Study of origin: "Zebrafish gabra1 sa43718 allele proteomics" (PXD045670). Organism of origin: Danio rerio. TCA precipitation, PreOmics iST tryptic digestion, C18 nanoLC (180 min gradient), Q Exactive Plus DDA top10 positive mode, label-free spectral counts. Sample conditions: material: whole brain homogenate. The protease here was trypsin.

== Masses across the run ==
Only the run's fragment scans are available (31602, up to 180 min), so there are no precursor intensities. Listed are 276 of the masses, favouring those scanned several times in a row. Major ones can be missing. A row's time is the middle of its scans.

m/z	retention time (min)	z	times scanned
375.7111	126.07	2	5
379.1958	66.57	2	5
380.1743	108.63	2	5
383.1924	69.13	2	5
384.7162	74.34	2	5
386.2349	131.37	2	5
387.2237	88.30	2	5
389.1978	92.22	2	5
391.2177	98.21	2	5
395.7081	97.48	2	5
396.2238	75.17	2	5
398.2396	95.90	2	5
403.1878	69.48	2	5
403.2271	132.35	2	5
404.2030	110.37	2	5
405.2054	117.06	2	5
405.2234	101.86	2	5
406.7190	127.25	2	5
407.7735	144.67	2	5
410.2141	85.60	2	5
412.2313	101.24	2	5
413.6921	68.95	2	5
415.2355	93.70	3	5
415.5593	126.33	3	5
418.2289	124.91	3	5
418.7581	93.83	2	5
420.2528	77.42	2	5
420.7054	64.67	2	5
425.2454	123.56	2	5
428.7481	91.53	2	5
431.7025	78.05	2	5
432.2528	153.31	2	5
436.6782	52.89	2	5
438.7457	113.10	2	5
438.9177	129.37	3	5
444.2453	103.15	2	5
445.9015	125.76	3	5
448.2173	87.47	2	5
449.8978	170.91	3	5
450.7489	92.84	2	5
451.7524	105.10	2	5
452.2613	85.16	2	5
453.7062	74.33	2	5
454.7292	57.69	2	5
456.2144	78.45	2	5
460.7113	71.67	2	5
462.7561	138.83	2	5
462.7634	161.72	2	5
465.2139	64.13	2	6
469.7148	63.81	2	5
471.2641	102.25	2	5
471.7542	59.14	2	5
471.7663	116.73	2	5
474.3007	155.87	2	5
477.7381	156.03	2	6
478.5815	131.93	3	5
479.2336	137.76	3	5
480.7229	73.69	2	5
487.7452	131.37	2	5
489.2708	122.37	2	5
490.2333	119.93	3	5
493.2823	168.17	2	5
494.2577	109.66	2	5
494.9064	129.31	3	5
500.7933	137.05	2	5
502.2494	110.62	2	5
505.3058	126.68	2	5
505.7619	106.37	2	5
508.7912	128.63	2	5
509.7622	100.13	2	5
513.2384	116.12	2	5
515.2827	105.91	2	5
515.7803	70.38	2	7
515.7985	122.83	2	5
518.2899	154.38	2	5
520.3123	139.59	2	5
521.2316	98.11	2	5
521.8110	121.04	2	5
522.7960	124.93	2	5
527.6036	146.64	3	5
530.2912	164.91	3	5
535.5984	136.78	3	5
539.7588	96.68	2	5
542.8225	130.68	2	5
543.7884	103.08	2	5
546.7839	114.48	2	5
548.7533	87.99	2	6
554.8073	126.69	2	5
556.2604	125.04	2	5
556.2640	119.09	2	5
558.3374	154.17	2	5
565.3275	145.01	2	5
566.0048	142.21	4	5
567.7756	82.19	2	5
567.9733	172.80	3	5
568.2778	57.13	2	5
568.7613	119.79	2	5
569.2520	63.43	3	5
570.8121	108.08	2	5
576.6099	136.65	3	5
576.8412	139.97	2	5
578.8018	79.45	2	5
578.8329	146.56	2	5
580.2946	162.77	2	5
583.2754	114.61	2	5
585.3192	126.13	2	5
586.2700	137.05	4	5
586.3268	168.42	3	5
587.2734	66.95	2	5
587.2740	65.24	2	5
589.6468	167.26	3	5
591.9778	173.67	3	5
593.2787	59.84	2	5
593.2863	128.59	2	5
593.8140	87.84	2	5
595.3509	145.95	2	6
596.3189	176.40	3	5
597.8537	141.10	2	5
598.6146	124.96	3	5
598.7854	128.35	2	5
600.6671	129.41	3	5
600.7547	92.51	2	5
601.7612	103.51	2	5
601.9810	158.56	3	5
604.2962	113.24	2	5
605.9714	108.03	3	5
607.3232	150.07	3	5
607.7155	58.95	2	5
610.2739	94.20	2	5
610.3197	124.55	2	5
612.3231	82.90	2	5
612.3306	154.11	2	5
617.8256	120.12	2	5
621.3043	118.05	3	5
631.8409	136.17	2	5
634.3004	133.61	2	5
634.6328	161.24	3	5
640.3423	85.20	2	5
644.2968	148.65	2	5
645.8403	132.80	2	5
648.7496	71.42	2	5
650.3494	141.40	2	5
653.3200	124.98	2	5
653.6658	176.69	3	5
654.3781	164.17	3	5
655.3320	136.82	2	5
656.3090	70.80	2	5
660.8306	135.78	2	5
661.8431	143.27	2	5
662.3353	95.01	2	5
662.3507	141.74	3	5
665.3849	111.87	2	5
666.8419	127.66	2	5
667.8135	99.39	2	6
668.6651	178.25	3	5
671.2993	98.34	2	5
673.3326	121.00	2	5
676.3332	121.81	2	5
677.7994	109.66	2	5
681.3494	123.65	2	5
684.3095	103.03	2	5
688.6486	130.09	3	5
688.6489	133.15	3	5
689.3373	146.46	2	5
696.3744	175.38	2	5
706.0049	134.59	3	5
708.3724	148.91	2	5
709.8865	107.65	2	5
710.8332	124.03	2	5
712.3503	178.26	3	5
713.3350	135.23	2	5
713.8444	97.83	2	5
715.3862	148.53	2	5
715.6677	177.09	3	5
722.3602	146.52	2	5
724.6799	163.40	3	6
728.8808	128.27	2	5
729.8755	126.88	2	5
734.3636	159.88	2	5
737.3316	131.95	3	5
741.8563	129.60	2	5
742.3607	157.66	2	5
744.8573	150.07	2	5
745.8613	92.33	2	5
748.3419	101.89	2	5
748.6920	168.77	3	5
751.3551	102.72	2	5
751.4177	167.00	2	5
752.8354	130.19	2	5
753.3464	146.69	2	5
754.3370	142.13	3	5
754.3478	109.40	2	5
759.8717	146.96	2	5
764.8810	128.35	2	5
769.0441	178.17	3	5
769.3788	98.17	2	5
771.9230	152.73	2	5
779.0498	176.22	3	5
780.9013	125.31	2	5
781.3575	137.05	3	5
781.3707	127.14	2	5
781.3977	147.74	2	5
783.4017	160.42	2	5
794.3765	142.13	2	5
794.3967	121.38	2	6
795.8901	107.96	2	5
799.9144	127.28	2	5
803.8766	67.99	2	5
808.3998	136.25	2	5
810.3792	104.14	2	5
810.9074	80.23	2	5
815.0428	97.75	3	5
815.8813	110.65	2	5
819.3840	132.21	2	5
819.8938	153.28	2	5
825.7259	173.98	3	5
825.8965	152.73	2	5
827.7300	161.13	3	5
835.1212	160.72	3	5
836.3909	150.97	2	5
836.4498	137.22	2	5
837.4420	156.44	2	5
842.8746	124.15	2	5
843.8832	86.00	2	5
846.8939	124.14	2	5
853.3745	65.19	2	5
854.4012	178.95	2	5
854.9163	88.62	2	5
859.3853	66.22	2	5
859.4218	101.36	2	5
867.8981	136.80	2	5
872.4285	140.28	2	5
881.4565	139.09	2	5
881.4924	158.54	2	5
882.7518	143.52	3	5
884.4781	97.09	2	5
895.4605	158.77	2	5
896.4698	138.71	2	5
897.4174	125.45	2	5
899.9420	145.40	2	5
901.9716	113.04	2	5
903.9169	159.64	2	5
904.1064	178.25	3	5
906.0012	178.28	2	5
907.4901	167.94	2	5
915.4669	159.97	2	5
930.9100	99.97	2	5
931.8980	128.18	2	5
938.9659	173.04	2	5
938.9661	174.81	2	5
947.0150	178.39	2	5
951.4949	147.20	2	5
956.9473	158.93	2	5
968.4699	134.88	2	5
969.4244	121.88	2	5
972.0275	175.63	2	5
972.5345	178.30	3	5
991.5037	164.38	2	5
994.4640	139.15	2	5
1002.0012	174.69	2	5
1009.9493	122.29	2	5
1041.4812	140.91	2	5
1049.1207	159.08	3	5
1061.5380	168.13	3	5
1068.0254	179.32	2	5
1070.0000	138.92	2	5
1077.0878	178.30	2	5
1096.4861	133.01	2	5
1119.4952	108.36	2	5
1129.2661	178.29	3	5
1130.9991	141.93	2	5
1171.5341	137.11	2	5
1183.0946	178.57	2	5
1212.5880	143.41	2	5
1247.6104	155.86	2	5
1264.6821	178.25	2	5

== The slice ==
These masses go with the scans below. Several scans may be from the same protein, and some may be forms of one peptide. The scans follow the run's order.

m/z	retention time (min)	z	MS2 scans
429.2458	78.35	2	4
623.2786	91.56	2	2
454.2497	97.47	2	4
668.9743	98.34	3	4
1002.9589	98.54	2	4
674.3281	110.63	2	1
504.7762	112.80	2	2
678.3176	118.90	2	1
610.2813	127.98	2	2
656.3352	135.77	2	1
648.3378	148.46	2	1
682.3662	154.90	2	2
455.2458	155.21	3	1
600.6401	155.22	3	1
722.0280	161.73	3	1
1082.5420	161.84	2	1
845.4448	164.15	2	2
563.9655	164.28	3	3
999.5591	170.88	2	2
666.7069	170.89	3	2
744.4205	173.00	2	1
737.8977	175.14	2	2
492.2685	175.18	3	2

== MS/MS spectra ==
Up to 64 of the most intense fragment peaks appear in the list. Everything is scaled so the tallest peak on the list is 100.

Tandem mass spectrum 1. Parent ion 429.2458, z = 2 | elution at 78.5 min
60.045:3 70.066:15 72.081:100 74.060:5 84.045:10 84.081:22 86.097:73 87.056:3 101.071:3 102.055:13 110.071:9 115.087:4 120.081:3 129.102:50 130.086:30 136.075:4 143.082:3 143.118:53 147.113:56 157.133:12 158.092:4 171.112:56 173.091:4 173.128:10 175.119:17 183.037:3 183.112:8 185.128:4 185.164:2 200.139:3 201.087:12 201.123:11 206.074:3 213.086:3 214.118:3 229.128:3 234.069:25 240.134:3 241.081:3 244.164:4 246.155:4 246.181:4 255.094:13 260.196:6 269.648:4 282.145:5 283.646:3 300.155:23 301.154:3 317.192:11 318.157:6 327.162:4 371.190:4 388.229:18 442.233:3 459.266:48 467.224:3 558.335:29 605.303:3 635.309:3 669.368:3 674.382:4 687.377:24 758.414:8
Candidates:
1. VAEVAAAAR - 0.99
Explained peaks: 72.081 is imm V | 84.045 is imm E-H2O | 102.055 is imm E | 115.087 is int AA-CO | 143.082 is int AA | 143.118 is a2 | 158.092 is y1-NH3 | 171.112 is b2 | 173.091 is int AE-CO | 175.119 is y1 | 201.087 is int AE | 214.118 is int AAA | 229.128 is y2-NH3 | 246.155 is y2 | 282.145 is b3-H2O | 300.155 is b3 | 317.192 is y3 | 371.190 is int AEVA | 388.229 is y4 | 459.266 is y5 | 558.335 is y6 | 669.368 is y7-H2O | 687.377 is y7 | 758.414 is y8

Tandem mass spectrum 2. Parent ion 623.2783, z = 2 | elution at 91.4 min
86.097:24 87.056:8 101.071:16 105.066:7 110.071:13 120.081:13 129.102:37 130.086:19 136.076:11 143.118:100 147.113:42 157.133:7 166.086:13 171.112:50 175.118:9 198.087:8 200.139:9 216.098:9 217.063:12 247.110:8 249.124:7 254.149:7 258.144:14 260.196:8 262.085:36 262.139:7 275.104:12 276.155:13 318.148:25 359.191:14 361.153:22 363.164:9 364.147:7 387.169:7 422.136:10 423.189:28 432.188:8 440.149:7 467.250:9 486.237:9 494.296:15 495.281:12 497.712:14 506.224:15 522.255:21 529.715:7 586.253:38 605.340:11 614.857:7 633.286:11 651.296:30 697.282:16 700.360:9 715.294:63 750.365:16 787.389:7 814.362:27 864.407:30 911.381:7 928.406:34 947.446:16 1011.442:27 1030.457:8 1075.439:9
Candidates:
1. AVM[Oxidation]NVEYM[Oxidation]EK - 0.99
Explained peaks: 87.056 is imm N | 129.102 is y1-H2O | 130.086 is y1-NH3 | 136.076 is imm Y | 143.118 is a2 | 147.113 is y1 | 171.112 is b2 | 247.110 is int VM[Oxidation] | 254.149 is b3-CH4SO | 258.144 is y2-H2O | 262.085 is int M[Oxidation]N | 276.155 is y2 | 318.148 is b3 | 359.191 is y3-CH4SO | 361.153 is int VM[Oxidation]N | 422.136 is int EYM[Oxidation]-H2O | 423.189 is y3 | 432.188 is b4 | 440.149 is int EYM[Oxidation] | 506.224 is int NVEY | 522.255 is y4-CH4SO | 529.715 is y8-NH3²⁺ | 586.253 is y4 | 651.296 is y5-CH4SO | 697.282 is y5-H2O | 715.294 is y5 | 750.365 is y6-CH4SO | 814.362 is y6 | 864.407 is y7-CH4SO | 911.381 is y7-NH3 | 928.406 is y7 | 1011.442 is y8-CH4SO | 1075.439 is y8

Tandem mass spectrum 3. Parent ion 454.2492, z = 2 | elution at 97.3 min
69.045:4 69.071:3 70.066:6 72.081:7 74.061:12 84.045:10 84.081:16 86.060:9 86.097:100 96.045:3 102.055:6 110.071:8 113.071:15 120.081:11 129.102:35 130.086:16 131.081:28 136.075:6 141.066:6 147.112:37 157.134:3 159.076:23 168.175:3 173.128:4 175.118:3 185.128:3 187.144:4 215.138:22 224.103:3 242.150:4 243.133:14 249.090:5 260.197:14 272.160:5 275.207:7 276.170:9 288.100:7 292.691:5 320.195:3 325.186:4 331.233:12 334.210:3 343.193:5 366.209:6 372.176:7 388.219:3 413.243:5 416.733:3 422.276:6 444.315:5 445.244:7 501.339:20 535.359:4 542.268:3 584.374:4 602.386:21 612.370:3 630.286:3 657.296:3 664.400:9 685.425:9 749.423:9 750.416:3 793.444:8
Candidates:
1. GTM[Oxidation]TGLALK - 0.99
Explained peaks: 74.061 is imm T | 84.081 is imm K-NH3 | 86.097 is imm L/I | 129.102 is y1-H2O | 130.086 is y1-NH3 | 131.081 is a2 | 141.066 is b2-H2O | 147.112 is y1 | 157.134 is int LA-CO | 159.076 is b2 | 185.128 is int LA | 242.150 is int GLA | 249.090 is int TM[Oxidation] | 260.197 is y2 | 272.160 is int TGL | 288.100 is b3-H2O | 292.691 is y6-H2O²⁺ | 331.233 is y3 | 366.209 is y7-H2O²⁺ | 416.733 is y8-H2O²⁺ | 444.315 is y4 | 445.244 is precursor-H2O²⁺ | 501.339 is y5 | 584.374 is y6-H2O | 602.386 is y6 | 630.286 is b7-H2O | 685.425 is y7-CH4SO | 749.423 is y7

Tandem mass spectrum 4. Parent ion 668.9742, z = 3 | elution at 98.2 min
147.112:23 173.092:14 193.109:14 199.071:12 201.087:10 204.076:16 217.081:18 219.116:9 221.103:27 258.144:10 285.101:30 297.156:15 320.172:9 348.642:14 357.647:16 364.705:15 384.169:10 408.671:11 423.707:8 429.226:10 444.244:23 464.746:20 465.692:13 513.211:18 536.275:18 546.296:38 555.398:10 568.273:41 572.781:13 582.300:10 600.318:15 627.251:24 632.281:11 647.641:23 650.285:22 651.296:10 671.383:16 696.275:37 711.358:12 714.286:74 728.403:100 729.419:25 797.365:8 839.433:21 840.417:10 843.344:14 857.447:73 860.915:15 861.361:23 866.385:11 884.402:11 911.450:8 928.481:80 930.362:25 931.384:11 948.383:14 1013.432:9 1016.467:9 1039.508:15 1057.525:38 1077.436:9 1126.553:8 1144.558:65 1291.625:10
Candidates:
1. HM[Oxidation]VENSFSEAEGARPAEK - 0.99
Explained peaks: 147.112 is y1 | 173.092 is int EA-CO | 199.071 is int SE-H2O | 201.087 is int EA | 217.081 is int SE | 221.103 is b2-CH4SO | 258.144 is y2-H2O | 285.101 is b2 | 320.172 is b3-CH4SO | 348.642 is b6-H2O²⁺ | 357.647 is b6²⁺ | 364.705 is y7²⁺ | 384.169 is b3 | 429.226 is y8²⁺ | 444.244 is y4 | 464.746 is y9²⁺ | 465.692 is b8-H2O²⁺ | 513.211 is b4 | 572.781 is y11²⁺ | 627.251 is b5 | 647.641 is precursor-CH4SO³⁺ | 650.285 is b6-CH4SO | 671.383 is y6 | 696.275 is b6-H2O | 714.286 is b6 | 728.403 is y7 | 839.433 is y8-H2O | 840.417 is y8-NH3 | 843.344 is b7-H2O | 857.447 is y8 | 860.915 is y16²⁺ | 861.361 is b7 | 911.450 is y9-NH3 | 928.481 is y9 | 948.383 is b8 | 1013.432 is b9-CH4SO | 1039.508 is y10-H2O | 1057.525 is y10 | 1077.436 is b9 | 1126.553 is y11-H2O | 1144.558 is y11 | 1291.625 is y12

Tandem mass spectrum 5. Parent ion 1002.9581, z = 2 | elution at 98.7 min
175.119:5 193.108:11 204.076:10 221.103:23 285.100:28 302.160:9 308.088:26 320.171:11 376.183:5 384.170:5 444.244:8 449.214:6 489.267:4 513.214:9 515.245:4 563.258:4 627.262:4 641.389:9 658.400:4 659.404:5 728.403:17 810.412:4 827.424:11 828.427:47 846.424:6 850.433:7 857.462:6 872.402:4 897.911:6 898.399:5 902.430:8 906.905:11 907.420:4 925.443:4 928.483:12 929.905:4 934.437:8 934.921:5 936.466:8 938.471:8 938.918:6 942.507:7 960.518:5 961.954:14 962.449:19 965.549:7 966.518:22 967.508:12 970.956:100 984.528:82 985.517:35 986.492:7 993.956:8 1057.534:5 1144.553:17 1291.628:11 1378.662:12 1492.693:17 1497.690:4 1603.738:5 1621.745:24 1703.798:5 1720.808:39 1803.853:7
Same neutral mass as scan 4, in a different charge state. The peaks in common include scan 4's b5, y4, y7, y8, y9, y10, y11 and y12.
Candidates:
1. HM[Oxidation]VENSFSEAEGARPAEK - 0.99
Explained peaks: 221.103 is b2-CH4SO | 285.100 is b2 | 320.171 is b3-CH4SO | 384.170 is b3 | 444.244 is y4 | 449.214 is b4-CH4SO | 513.214 is b4 | 563.258 is b5-CH4SO | 627.262 is b5 | 728.403 is y7 | 857.462 is y8 | 902.430 is y17-CH4SO²⁺ | 928.483 is y9 | 929.905 is b17²⁺ | 934.437 is y17²⁺ | 970.956 is precursor-CH4SO²⁺ | 993.956 is precursor-H2O²⁺ | 1057.534 is y10 | 1144.553 is y11 | 1291.628 is y12 | 1378.662 is y13 | 1492.693 is y14 | 1603.738 is y15-H2O | 1621.745 is y15 | 1703.798 is y16-NH3 | 1720.808 is y16 | 1803.853 is y17-CH4SO

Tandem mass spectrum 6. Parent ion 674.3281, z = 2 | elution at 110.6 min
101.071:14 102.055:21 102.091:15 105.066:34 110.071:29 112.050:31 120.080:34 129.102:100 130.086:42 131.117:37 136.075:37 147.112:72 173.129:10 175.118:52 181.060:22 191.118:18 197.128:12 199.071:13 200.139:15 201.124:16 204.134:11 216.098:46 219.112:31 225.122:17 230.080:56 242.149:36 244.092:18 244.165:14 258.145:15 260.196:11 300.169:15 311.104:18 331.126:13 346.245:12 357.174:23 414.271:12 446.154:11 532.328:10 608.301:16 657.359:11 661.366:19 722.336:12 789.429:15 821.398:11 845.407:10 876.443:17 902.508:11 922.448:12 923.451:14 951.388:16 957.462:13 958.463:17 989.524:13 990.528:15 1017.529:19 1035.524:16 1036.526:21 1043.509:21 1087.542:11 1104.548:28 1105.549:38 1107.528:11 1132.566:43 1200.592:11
Candidates:
1. SQDDIQEWAKK - 0.99
Explained peaks: 101.071 is imm Q | 102.055 is imm E | 129.102 is y1-H2O | 130.086 is y1-NH3 | 147.112 is y1 | 199.071 is b2-NH3 | 216.098 is b2 | 331.126 is b3 | 346.245 is y3 | 446.154 is b4 | 532.328 is y4 | 661.366 is y5 | 789.429 is y6 | 902.508 is y7 | 1017.529 is y8 | 1132.566 is y9

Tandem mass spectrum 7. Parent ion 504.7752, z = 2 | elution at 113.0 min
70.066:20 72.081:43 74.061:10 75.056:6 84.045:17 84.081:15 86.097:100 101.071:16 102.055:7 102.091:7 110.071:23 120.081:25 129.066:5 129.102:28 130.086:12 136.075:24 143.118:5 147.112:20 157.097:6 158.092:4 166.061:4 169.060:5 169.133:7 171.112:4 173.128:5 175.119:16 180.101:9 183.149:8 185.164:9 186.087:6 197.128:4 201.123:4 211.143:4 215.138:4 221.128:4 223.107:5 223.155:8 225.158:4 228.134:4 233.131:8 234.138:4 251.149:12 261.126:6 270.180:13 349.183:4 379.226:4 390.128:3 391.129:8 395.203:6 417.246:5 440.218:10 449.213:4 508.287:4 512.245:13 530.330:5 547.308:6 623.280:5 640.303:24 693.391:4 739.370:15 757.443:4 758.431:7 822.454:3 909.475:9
Candidates:
1. VGLVQYSSR - 0.99
Explained peaks: 72.081 is imm V | 84.045 is imm Q-NH3 | 86.097 is imm L/I | 101.071 is imm Q | 129.102 is a2 | 136.075 is imm Y | 143.118 is int GL-CO | 157.097 is b2 | 158.092 is y1-NH3 | 171.112 is int GL | 175.119 is y1 | 228.134 is int VQ | 270.180 is b3 | 349.183 is y3 | 512.245 is y4 | 623.280 is y5-NH3 | 640.303 is y5 | 739.370 is y6 | 909.475 is y8

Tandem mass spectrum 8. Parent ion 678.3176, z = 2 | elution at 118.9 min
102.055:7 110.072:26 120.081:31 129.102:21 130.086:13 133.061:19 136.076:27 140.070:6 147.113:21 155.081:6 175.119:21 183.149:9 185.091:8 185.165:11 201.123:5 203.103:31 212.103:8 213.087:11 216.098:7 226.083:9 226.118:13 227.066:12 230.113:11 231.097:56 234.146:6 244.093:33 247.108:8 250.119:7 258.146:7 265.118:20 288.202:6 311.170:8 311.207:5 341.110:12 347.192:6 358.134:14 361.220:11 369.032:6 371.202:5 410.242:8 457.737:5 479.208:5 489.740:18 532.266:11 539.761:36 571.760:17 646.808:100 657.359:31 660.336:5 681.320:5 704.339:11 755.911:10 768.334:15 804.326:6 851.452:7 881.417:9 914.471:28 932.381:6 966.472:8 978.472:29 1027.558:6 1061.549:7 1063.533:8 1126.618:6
Candidates:
1. TEFPLSM[Oxidation]YHSK - 0.99
Explained peaks: 102.055 is imm E | 110.072 is imm H | 120.081 is imm F | 129.102 is y1-H2O | 130.086 is y1-NH3 | 136.076 is imm Y | 147.113 is y1 | 203.103 is a2 | 213.087 is b2-H2O | 231.097 is b2 | 234.146 is y2 | 371.202 is y3 | 457.737 is y8-CH4SO²⁺ | 489.740 is y8²⁺ | 704.339 is y6-CH4SO | 768.334 is y6 | 881.417 is y7 | 914.471 is y8-CH4SO | 978.472 is y8

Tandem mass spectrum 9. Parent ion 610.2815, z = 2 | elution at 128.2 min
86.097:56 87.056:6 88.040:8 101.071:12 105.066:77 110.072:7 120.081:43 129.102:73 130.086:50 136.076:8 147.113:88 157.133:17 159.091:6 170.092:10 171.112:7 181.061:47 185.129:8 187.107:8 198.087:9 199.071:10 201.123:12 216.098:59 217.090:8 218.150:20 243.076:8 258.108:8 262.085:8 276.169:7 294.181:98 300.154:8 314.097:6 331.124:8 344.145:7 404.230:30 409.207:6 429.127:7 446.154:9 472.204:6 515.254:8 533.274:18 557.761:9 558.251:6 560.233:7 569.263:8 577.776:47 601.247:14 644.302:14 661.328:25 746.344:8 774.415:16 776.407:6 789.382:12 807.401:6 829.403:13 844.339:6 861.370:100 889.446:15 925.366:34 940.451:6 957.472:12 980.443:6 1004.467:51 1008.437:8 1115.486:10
Compared with scan 6, the neutral mass is about 128.09 Da lighter. Shared peaks include that scan's b2, b3, b4 and y1. Shifted by that mass: scan 6's y3 to 218.150 (y2 here), y4 to 404.230 (y3 here), y5 to 533.274 (y4 here), y6 to 661.328 (y5 here), y7 to 774.415 (y6 here).
Candidates:
1. SQDDIQEWAK - 0.99
Explained peaks: 86.097 is imm L/I | 88.040 is imm D | 101.071 is imm Q | 129.102 is y1-H2O | 130.086 is y1-NH3 | 147.113 is y1 | 159.091 is imm W | 198.087 is b2-H2O | 199.071 is b2-NH3 | 201.123 is y2-NH3 | 216.098 is b2 | 218.150 is y2 | 258.108 is int QE | 314.097 is b3-NH3 | 331.124 is b3 | 344.145 is int DDI | 404.230 is y3 | 429.127 is b4-NH3 | 446.154 is b4 | 472.204 is int QDDI | 533.274 is y4 | 557.761 is y9-H2O²⁺ | 558.251 is y9-NH3²⁺ | 644.302 is y5-NH3 | 661.328 is y5 | 774.415 is y6 | 889.446 is y7 | 1004.467 is y8

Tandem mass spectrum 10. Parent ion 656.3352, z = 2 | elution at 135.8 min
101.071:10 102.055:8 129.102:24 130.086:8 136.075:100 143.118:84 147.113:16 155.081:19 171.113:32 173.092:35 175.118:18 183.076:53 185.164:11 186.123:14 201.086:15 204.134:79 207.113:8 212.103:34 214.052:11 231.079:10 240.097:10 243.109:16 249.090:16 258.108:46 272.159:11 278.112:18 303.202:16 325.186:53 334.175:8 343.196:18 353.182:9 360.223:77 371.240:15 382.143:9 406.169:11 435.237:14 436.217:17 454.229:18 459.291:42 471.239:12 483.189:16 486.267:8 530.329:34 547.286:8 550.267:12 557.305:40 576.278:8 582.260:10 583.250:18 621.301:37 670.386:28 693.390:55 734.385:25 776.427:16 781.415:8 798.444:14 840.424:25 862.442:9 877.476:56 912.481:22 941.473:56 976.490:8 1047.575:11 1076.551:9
Candidates:
1. EAGITM[Oxidation]YAVGVGK - 0.99
Explained peaks: 102.055 is a1 | 129.102 is y1-H2O | 130.086 is y1-NH3 | 136.075 is imm Y | 147.113 is y1 | 173.092 is a2 | 183.076 is b2-H2O | 186.123 is y2-H2O | 201.086 is b2 | 204.134 is y2 | 231.079 is int TM[Oxidation]-H2O | 240.097 is b3-H2O | 249.090 is int TM[Oxidation] | 258.108 is b3 | 272.159 is int GIT | 303.202 is y3 | 343.196 is y4-NH3 | 353.182 is b4-H2O | 360.223 is y4 | 382.143 is int M[Oxidation]YA | 454.229 is b5-H2O | 459.291 is y5 | 471.239 is y9²⁺ | 483.189 is int TM[Oxidation]YA | 530.329 is y6 | 547.286 is y11-H2O²⁺ | 693.390 is y7 | 776.427 is y8-CH4SO | 840.424 is y8 | 877.476 is y9-CH4SO | 941.473 is y9 | 1047.575 is y11-CH4SO
Further peaks fit a co-eluting peptide: VAYNQIADIM[Oxidation]R, 2+, precursor 655.33. Ions: 171.113 is b2 | 175.118 is y1 | 334.175 is b3 | 435.237 is y3 | 550.267 is y4 | 576.278 is b5 | 621.301 is y5 | 734.385 is y6 | 862.442 is y7 | 976.490 is y8

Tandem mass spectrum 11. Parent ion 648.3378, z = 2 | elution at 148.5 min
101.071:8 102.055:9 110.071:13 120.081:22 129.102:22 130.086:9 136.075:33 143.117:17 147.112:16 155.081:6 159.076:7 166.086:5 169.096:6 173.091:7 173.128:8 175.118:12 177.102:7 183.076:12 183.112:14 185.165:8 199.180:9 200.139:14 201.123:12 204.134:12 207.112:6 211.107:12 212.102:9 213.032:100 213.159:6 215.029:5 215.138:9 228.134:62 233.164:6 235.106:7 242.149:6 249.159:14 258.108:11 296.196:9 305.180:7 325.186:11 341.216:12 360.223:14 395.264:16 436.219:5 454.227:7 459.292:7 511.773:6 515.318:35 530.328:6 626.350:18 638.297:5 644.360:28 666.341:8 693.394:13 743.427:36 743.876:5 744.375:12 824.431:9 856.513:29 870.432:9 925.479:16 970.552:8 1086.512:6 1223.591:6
Compared with scan 10, this peptide measures about 15.99 Da lighter. Shared peaks include that scan's b3, y1, y2, y4, y5, y6 and y7. Shifted by that mass: scan 10's y8 to 824.431, y9 to 925.479.
Candidates:
1. EAGITMYAVGVGK - 0.99
Explained peaks: 102.055 is a1 | 129.102 is y1-H2O | 130.086 is y1-NH3 | 136.075 is imm Y | 147.112 is y1 | 173.091 is a2 | 183.076 is b2-H2O | 204.134 is y2 | 228.134 is int AVG | 242.149 is int AGI | 258.108 is b3 | 360.223 is y4 | 454.227 is b5-H2O | 459.292 is y5 | 530.328 is y6 | 693.394 is y7 | 824.431 is y8 | 925.479 is y9

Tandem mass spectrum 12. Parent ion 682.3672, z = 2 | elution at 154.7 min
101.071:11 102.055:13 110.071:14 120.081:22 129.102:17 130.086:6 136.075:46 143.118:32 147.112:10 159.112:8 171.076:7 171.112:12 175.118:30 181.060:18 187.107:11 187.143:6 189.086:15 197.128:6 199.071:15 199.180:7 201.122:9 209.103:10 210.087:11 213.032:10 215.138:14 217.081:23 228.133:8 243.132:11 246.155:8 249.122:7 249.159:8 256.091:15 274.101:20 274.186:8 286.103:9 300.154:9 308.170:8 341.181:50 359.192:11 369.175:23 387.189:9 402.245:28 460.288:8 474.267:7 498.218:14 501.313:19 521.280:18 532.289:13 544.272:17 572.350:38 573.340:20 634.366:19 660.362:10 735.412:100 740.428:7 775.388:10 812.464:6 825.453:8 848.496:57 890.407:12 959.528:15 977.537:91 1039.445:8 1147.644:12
Candidates:
1. ESGIEIYAVGVAR - 0.99
Explained peaks: 102.055 is a1 | 136.075 is imm Y | 143.118 is int GI-CO | 171.112 is int GI | 175.118 is y1 | 189.086 is a2 | 199.071 is b2-H2O | 215.138 is int IE-CO | 217.081 is b2 | 228.133 is int AVG | 243.132 is int IE | 246.155 is y2 | 256.091 is b3-H2O | 274.101 is b3 | 300.154 is int GIE | 359.192 is a4 | 369.175 is b4-H2O | 387.189 is b4 | 402.245 is y4 | 498.218 is b5-H2O | 501.313 is y5 | 572.350 is y6 | 735.412 is y7 | 848.496 is y8 | 959.528 is y9-H2O | 977.537 is y9 | 1147.644 is y11

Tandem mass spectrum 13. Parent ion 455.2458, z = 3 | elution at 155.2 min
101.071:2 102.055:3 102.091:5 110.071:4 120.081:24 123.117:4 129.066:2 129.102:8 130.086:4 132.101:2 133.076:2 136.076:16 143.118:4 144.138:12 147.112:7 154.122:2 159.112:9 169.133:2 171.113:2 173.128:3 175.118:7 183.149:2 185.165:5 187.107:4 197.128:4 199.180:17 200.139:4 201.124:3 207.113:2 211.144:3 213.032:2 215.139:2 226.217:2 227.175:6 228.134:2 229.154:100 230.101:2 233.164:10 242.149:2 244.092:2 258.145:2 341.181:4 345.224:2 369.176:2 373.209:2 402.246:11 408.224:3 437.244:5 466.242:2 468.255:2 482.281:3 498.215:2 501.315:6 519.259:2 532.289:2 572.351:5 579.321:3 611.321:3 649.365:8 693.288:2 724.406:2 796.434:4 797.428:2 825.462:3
Same neutral mass as scan 12, in a different charge state and at about the same time. The peaks in common include scan 12's y1, y4, y5 and y6.
Candidates:
1. ESGIEIYAVGVAR - 0.90
Explained peaks: 102.055 is a1 | 136.076 is imm Y | 175.118 is y1 | 345.224 is y3 | 369.176 is b4-H2O | 402.246 is y4 | 498.215 is b5-H2O | 501.315 is y5 | 572.351 is y6

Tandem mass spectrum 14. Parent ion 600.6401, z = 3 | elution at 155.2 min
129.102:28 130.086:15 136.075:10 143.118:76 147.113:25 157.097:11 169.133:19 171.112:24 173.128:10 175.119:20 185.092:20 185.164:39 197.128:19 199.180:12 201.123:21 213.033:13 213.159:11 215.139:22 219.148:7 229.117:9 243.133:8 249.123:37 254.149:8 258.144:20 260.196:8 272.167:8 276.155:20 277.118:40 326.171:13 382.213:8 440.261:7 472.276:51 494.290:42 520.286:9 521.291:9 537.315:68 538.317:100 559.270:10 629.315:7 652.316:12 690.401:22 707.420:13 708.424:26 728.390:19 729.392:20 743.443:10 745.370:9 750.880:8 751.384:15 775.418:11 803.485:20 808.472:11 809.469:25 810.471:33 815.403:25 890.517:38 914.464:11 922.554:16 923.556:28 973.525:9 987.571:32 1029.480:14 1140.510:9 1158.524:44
Candidates:
1. AVEDELREIASDPVEK - 0.90
Explained peaks: 129.102 is y1-H2O | 130.086 is y1-NH3 | 143.118 is a2 | 147.113 is y1 | 171.112 is b2 | 258.144 is y2-H2O | 276.155 is y2 | 472.276 is y4 | 745.370 is y7 | 750.880 is y13²⁺ | 815.403 is y14²⁺
Further peaks fit a co-eluting peptide: VLPSITTEVLK, 2+, precursor 600.37. Ions: 213.159 is b2 | 260.196 is y2 | 690.401 is y6 | 803.485 is y7 | 890.517 is y8 | 987.571 is y9

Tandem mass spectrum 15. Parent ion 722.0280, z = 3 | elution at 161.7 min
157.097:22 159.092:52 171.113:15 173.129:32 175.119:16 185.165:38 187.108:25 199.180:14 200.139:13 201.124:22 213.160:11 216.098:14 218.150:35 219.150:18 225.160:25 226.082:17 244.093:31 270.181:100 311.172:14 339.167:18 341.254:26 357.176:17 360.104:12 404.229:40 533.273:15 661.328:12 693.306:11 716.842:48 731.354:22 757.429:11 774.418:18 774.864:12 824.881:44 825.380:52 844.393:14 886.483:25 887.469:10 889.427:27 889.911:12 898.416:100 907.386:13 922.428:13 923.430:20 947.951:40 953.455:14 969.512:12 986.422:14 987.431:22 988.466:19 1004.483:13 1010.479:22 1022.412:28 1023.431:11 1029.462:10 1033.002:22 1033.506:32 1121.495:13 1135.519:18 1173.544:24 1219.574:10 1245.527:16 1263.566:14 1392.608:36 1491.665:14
Relative to scan 9, this peptide measures about 944.51 Da heavier. Shared peaks include scan 9's y2, y3, y4, y5 and y6.
Candidates:
1. VGLVFTDGRSQDDIQEWAK - 0.99
Explained peaks: 157.097 is b2 | 159.092 is imm W | 171.113 is int GL | 185.165 is int LV-CO | 200.139 is y2-H2O | 201.124 is y2-NH3 | 213.160 is int LV | 216.098 is int SQ | 218.150 is y2 | 244.093 is int QD | 270.181 is b3 | 357.176 is int DIQ | 404.229 is y3 | 533.273 is y4 | 661.328 is y5 | 716.842 is y12²⁺ | 774.418 is y6 | 824.881 is y14²⁺ | 825.380 is y14²⁺ isotope | 889.911 is y15-NH3²⁺ | 898.416 is y15²⁺ | 947.951 is y16²⁺ | 987.431 is y8-NH3 | 1033.002 is y18²⁺ | 1033.506 is y18²⁺ isotope

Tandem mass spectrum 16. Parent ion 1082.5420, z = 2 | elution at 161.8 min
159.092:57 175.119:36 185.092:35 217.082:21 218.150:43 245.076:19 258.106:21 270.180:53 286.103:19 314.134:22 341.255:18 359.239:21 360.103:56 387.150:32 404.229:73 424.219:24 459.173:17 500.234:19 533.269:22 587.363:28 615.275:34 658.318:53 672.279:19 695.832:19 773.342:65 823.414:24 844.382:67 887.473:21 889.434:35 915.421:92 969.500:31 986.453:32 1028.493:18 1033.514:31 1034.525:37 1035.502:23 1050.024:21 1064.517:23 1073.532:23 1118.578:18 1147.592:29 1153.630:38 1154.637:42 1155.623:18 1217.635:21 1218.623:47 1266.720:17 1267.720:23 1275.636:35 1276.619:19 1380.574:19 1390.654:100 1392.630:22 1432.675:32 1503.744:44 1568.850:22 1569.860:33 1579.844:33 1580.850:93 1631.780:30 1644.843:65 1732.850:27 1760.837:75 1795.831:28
Same neutral mass as scan 15, in a different charge state and at about the same time. Shared peaks include scan 15's b3, y2, y3 and y4.
Candidates:
1. VGLVFTDGRSQDDIQEWAK - 0.99
Explained peaks: 159.092 is imm W | 218.150 is y2 | 270.180 is b3 | 404.229 is y3 | 533.269 is y4 | 695.832 is b13²⁺ | 889.434 is y7 | 986.453 is y8-H2O | 1073.532 is precursor-H2O²⁺ | 1275.636 is b12 | 1390.654 is b13 | 1432.675 is y12 | 1503.744 is b14 | 1631.780 is b15 | 1732.850 is a16 | 1760.837 is b16 | 1795.831 is y15

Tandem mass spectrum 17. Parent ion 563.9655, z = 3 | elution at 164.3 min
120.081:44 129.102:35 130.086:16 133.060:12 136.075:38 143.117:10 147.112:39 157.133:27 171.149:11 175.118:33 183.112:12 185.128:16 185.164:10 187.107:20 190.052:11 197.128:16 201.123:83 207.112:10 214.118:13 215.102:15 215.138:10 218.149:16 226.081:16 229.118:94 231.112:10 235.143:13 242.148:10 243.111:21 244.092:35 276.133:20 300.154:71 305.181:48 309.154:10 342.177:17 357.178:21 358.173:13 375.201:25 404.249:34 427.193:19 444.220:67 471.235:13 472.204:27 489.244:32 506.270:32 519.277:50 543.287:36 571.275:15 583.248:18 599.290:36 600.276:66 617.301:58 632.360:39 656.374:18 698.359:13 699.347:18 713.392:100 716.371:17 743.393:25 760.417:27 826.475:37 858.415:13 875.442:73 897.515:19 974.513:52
Candidates:
1. QFVNQVVDQLDVSAK - 0.99
Explained peaks: 120.081 is imm F | 129.102 is y1-H2O | 130.086 is y1-NH3 | 147.112 is y1 | 187.107 is int VS | 201.123 is y2-NH3 | 214.118 is int VN | 215.102 is int VD | 218.149 is y2 | 229.118 is int LD | 242.148 is int QL | 244.092 is int DQ | 276.133 is b2 | 305.181 is y3 | 342.177 is int VNQ | 357.178 is int DQL | 358.173 is b3-NH3 | 375.201 is b3 | 404.249 is y4 | 471.235 is b4-H2O | 472.204 is int DQLD | 489.244 is b4 | 519.277 is y5 | 599.290 is b5-H2O | 600.276 is b5-NH3 | 617.301 is b5 | 632.360 is y6 | 698.359 is b6-H2O | 699.347 is b6-NH3 | 716.371 is b6 | 743.393 is y7-NH3 | 760.417 is y7 | 858.415 is y8-NH3 | 875.442 is y8 | 974.513 is y9

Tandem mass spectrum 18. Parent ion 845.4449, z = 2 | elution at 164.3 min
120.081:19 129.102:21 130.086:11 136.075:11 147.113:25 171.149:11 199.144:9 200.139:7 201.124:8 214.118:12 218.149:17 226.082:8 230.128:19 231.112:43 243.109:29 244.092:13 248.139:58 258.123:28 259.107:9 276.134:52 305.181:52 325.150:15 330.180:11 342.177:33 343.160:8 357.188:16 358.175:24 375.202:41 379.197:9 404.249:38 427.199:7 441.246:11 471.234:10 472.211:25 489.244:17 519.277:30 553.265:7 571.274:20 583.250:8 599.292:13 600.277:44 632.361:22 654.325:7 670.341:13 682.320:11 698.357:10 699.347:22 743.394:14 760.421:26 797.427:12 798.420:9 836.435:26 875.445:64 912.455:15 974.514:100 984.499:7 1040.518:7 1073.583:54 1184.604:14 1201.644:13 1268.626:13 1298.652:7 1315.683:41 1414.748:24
The same neutral mass as scan 17, in a different charge state and at about the same time. The peaks in common include that scan's y2, y3, y4, y5, y6, y7, y8 and y9.
Candidates:
1. QFVNQVVDQLDVSAK - 0.99
Explained peaks: 120.081 is imm F | 129.102 is y1-H2O | 130.086 is y1-NH3 | 147.113 is y1 | 171.149 is int VV-CO | 199.144 is int VV | 200.139 is y2-H2O | 201.124 is y2-NH3 | 214.118 is int VN | 218.149 is y2 | 243.109 is int NQ | 244.092 is int DQ | 248.139 is a2 | 258.123 is b2-H2O | 259.107 is b2-NH3 | 276.134 is b2 | 305.181 is y3 | 342.177 is int VNQ | 343.160 is int VDQ | 357.188 is b3-H2O | 358.175 is b3-NH3 | 375.202 is b3 | 404.249 is y4 | 441.246 is int VNQV | 471.234 is b4-H2O | 489.244 is b4 | 519.277 is y5 | 599.292 is b5-H2O | 600.277 is b5-NH3 | 632.361 is y6 | 698.357 is b6-H2O | 699.347 is b6-NH3 | 743.394 is y7-NH3 | 760.421 is y7 | 797.427 is b7-H2O | 798.420 is b7-NH3 | 836.435 is precursor-H2O²⁺ | 875.445 is y8 | 912.455 is b8-H2O | 974.514 is y9 | 1040.518 is b9-H2O | 1073.583 is y10 | 1184.604 is y11-NH3 | 1201.644 is y11 | 1268.626 is b11-H2O | 1298.652 is y12-NH3 | 1315.683 is y12 | 1414.748 is y13

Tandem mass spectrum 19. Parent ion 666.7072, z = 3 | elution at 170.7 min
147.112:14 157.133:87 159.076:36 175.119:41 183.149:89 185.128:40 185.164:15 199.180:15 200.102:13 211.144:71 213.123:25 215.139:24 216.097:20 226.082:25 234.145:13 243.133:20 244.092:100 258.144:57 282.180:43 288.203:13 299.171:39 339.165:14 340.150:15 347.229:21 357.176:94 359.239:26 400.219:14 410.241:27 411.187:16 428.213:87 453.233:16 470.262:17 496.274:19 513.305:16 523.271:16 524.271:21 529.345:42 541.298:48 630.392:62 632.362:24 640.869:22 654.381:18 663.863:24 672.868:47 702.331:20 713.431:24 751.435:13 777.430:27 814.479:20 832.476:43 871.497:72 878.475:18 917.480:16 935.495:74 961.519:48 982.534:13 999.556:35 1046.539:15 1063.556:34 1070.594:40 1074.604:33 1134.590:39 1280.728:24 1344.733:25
Candidates:
1. AINEIIPLAQGTM[Oxidation]TGLAIR - 0.99
Explained peaks: 157.133 is a2 | 159.076 is int GT | 175.119 is y1 | 183.149 is int IP-CO | 185.128 is b2 | 200.102 is int AQ | 211.144 is int IP | 215.139 is int EI-CO | 216.097 is int NE-CO | 226.082 is int NE-H2O | 243.133 is int EI | 244.092 is int NE | 282.180 is int PLA | 288.203 is y2 | 299.171 is b3 | 339.165 is int INE-H2O | 357.176 is int INE | 359.239 is y3 | 400.219 is a4 | 410.241 is int PLAQ | 411.187 is b4-NH3 | 428.213 is b4 | 470.262 is int INEI | 513.305 is a5 | 523.271 is y10-H2O²⁺ | 524.271 is b5-NH3 | 529.345 is y5 | 541.298 is b5 | 630.392 is y6 | 640.869 is y13-CH4SO²⁺ | 654.381 is b6 | 663.863 is y13-H2O²⁺ | 672.868 is y13²⁺ | 713.431 is y7-CH4SO | 751.435 is b7 | 777.430 is y7 | 814.479 is y8-CH4SO | 871.497 is y9-CH4SO | 878.475 is y8 | 917.480 is y9-H2O | 935.495 is y9 | 999.556 is precursor²⁺ | 1063.556 is y10 | 1070.594 is y11-CH4SO | 1134.590 is y11 | 1280.728 is y13-CH4SO | 1344.733 is y13

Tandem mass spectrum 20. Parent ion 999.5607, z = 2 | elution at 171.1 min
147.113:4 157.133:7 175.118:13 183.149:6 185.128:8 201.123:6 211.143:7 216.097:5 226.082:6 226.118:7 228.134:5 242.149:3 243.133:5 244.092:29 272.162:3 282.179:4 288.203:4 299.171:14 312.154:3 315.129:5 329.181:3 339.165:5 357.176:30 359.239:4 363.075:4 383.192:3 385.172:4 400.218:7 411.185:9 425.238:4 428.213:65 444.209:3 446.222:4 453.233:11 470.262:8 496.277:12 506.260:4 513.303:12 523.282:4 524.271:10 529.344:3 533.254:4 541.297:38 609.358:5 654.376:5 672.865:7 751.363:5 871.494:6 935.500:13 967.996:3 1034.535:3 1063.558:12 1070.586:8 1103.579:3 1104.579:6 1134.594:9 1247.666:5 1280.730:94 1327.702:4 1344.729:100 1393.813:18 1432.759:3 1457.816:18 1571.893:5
The same neutral mass as scan 19, at another charge and at about the same time. Recurring here: that scan's y2, y3, y5, y9, y10, y11, y13 and y13²⁺.
Candidates:
1. AINEIIPLAQGTM[Oxidation]TGLAIR - 0.99
Explained peaks: 157.133 is a2 | 175.118 is y1 | 183.149 is int IP-CO | 185.128 is b2 | 211.143 is int IP | 216.097 is int NE-CO | 226.082 is int NE-H2O | 228.134 is int IN | 242.149 is int GLA | 243.133 is int EI | 244.092 is int NE | 272.162 is int TGL | 282.179 is int PLA | 288.203 is y2 | 299.171 is b3 | 339.165 is int INE-H2O | 357.176 is int INE | 359.239 is y3 | 400.218 is a4 | 411.185 is b4-NH3 | 428.213 is b4 | 470.262 is int INEI | 513.303 is a5 | 523.282 is b5-H2O | 524.271 is b5-NH3 | 529.344 is y5 | 541.297 is b5 | 654.376 is b6 | 672.865 is y13²⁺ | 871.494 is y9-CH4SO | 935.500 is y9 | 1063.558 is y10 | 1070.586 is y11-CH4SO | 1134.594 is y11 | 1247.666 is y12 | 1280.730 is y13-CH4SO | 1327.702 is y13-NH3 | 1344.729 is y13 | 1393.813 is y14-CH4SO | 1457.816 is y14

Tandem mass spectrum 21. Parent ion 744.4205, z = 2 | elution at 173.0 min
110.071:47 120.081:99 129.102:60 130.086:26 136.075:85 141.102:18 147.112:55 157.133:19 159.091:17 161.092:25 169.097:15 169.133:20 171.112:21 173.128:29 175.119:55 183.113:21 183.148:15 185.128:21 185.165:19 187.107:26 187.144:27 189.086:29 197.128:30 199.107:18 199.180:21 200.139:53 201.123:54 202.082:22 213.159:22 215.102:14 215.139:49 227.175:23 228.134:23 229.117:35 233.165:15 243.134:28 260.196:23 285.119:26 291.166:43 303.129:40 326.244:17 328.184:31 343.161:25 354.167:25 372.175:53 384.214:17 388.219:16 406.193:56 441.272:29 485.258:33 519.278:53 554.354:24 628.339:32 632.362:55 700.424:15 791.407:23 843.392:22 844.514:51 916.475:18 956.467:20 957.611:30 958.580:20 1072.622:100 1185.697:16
Candidates:
1. TSNIDLVLLIDGSK - 0.99
Explained peaks: 129.102 is y1-H2O | 130.086 is y1-NH3 | 147.112 is y1 | 161.092 is a2 | 189.086 is b2 | 285.119 is b3-H2O | 291.166 is y3 | 303.129 is b3 | 326.244 is int LVL | 328.184 is int DLV | 343.161 is int NID | 406.193 is y4 | 441.272 is int IDLV | 519.278 is y5 | 632.362 is y6 | 844.514 is y8 | 1072.622 is y10 | 1185.697 is y11

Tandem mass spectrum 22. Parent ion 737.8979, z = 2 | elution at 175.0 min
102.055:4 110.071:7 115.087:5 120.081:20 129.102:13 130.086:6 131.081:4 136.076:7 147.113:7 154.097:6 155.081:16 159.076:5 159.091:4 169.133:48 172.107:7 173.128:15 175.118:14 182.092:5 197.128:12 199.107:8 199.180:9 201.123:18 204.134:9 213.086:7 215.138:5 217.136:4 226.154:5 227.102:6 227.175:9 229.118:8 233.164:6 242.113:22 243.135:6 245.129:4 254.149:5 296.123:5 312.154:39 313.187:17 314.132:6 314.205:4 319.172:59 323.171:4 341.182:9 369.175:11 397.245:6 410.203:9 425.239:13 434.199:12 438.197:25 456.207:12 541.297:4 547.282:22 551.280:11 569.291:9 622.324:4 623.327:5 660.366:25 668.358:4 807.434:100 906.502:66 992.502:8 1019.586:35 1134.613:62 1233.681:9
Candidates:
1. SGPVDLVFIIDGSR - 0.99
Explained peaks: 120.081 is imm F | 155.081 is int GP | 169.133 is int PV-CO | 175.118 is y1 | 197.128 is int PV | 199.180 is int II-CO | 201.123 is int DL-CO | 227.175 is int II | 229.118 is int DL | 242.113 is b3 | 254.149 is int GPV | 312.154 is int PVD | 313.187 is a4 | 319.172 is y3 | 323.171 is b4-H2O | 341.182 is b4 | 369.175 is int GPVD | 425.239 is int PVDL | 434.199 is y4 | 438.197 is b5-H2O | 456.207 is b5 | 541.297 is a6 | 547.282 is y5 | 551.280 is b6-H2O | 569.291 is b6 | 660.366 is y6 | 668.358 is b7 | 807.434 is y7 | 906.502 is y8 | 1019.586 is y9 | 1134.613 is y10 | 1233.681 is y11

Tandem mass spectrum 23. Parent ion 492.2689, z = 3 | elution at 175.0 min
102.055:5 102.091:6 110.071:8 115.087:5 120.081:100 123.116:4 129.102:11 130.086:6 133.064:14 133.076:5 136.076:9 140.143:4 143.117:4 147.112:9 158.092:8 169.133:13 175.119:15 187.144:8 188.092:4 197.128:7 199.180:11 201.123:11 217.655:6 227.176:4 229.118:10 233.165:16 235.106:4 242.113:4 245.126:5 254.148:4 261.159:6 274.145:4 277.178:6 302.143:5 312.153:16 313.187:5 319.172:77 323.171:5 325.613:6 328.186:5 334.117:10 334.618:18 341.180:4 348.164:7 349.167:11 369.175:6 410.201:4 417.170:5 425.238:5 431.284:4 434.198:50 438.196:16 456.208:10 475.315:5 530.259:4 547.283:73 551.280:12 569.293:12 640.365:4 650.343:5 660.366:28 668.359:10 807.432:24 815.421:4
Same neutral mass as scan 22, at another charge and at about the same time. Recurring here: scan 22's b6, b7, y1, y3, y4, y5, y6 and y7.
Candidates:
1. SGPVDLVFIIDGSR - 0.99
Explained peaks: 120.081 is imm F | 158.092 is y1-NH3 | 169.133 is int PV-CO | 175.119 is y1 | 197.128 is int PV | 199.180 is int II-CO | 201.123 is int DL-CO | 227.176 is int II | 229.118 is int DL | 233.165 is int FI-CO | 242.113 is b3 | 245.126 is y2-NH3 | 254.148 is int GPV | 261.159 is int FI | 274.145 is y5²⁺ | 302.143 is y3-NH3 | 312.153 is int PVD | 313.187 is a4 | 319.172 is y3 | 323.171 is b4-H2O | 328.186 is int VDL | 341.180 is b4 | 369.175 is int GPVD | 417.170 is y4-NH3 | 425.238 is int PVDL | 434.198 is y4 | 438.196 is b5-H2O | 456.208 is b5 | 530.259 is y5-NH3 | 547.283 is y5 | 551.280 is b6-H2O | 569.293 is b6 | 640.365 is a7 | 650.343 is b7-H2O | 660.366 is y6 | 668.359 is b7 | 807.432 is y7 | 815.421 is b8

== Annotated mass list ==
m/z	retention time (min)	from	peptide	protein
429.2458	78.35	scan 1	VAEVAAAAR	matn4
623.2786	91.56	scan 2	AVM[Oxidation]NVEYM[Oxidation]EK	matn4
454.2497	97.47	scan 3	GTM[Oxidation]TGLALK	matn4
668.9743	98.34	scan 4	HM[Oxidation]VENSFSEAEGARPAEK	matn4
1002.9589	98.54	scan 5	HM[Oxidation]VENSFSEAEGARPAEK	matn4
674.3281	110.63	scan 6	SQDDIQEWAKK	matn4
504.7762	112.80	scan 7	VGLVQYSSR	matn4
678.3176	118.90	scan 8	TEFPLSM[Oxidation]YHSK	matn4
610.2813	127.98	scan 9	SQDDIQEWAK	matn4
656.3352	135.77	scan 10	EAGITM[Oxidation]YAVGVGK	matn4
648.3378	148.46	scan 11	EAGITMYAVGVGK	matn4
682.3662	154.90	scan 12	ESGIEIYAVGVAR	matn4
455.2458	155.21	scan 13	ESGIEIYAVGVAR	matn4
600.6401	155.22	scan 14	AVEDELREIASDPVEK	matn4
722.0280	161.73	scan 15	VGLVFTDGRSQDDIQEWAK	matn4
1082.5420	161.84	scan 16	VGLVFTDGRSQDDIQEWAK	matn4
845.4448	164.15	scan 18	QFVNQVVDQLDVSAK	matn4
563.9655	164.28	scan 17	QFVNQVVDQLDVSAK	matn4
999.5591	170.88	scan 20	AINEIIPLAQGTM[Oxidation]TGLAIR	matn4
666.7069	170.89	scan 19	AINEIIPLAQGTM[Oxidation]TGLAIR	matn4
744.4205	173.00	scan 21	TSNIDLVLLIDGSK	matn4
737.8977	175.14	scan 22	SGPVDLVFIIDGSR	matn4
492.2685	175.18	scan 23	SGPVDLVFIIDGSR	matn4

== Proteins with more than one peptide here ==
- Scans 1, 2, 3, 4, 5, 6, 7, 8, 9, 10, 11, 12, 13, 14, 15, 16, 17, 18, 19, 20, 21, 22 and 23: 16 peptides of Matrilin-4 isoform X1 (matn4, A0AC58JRA4). These scans cover residues 31-44, 101-119, 152-173, 708-721, 733-747, 751-759, 762-772, 778-814, 819-838 and 841-869 of its 944 residues.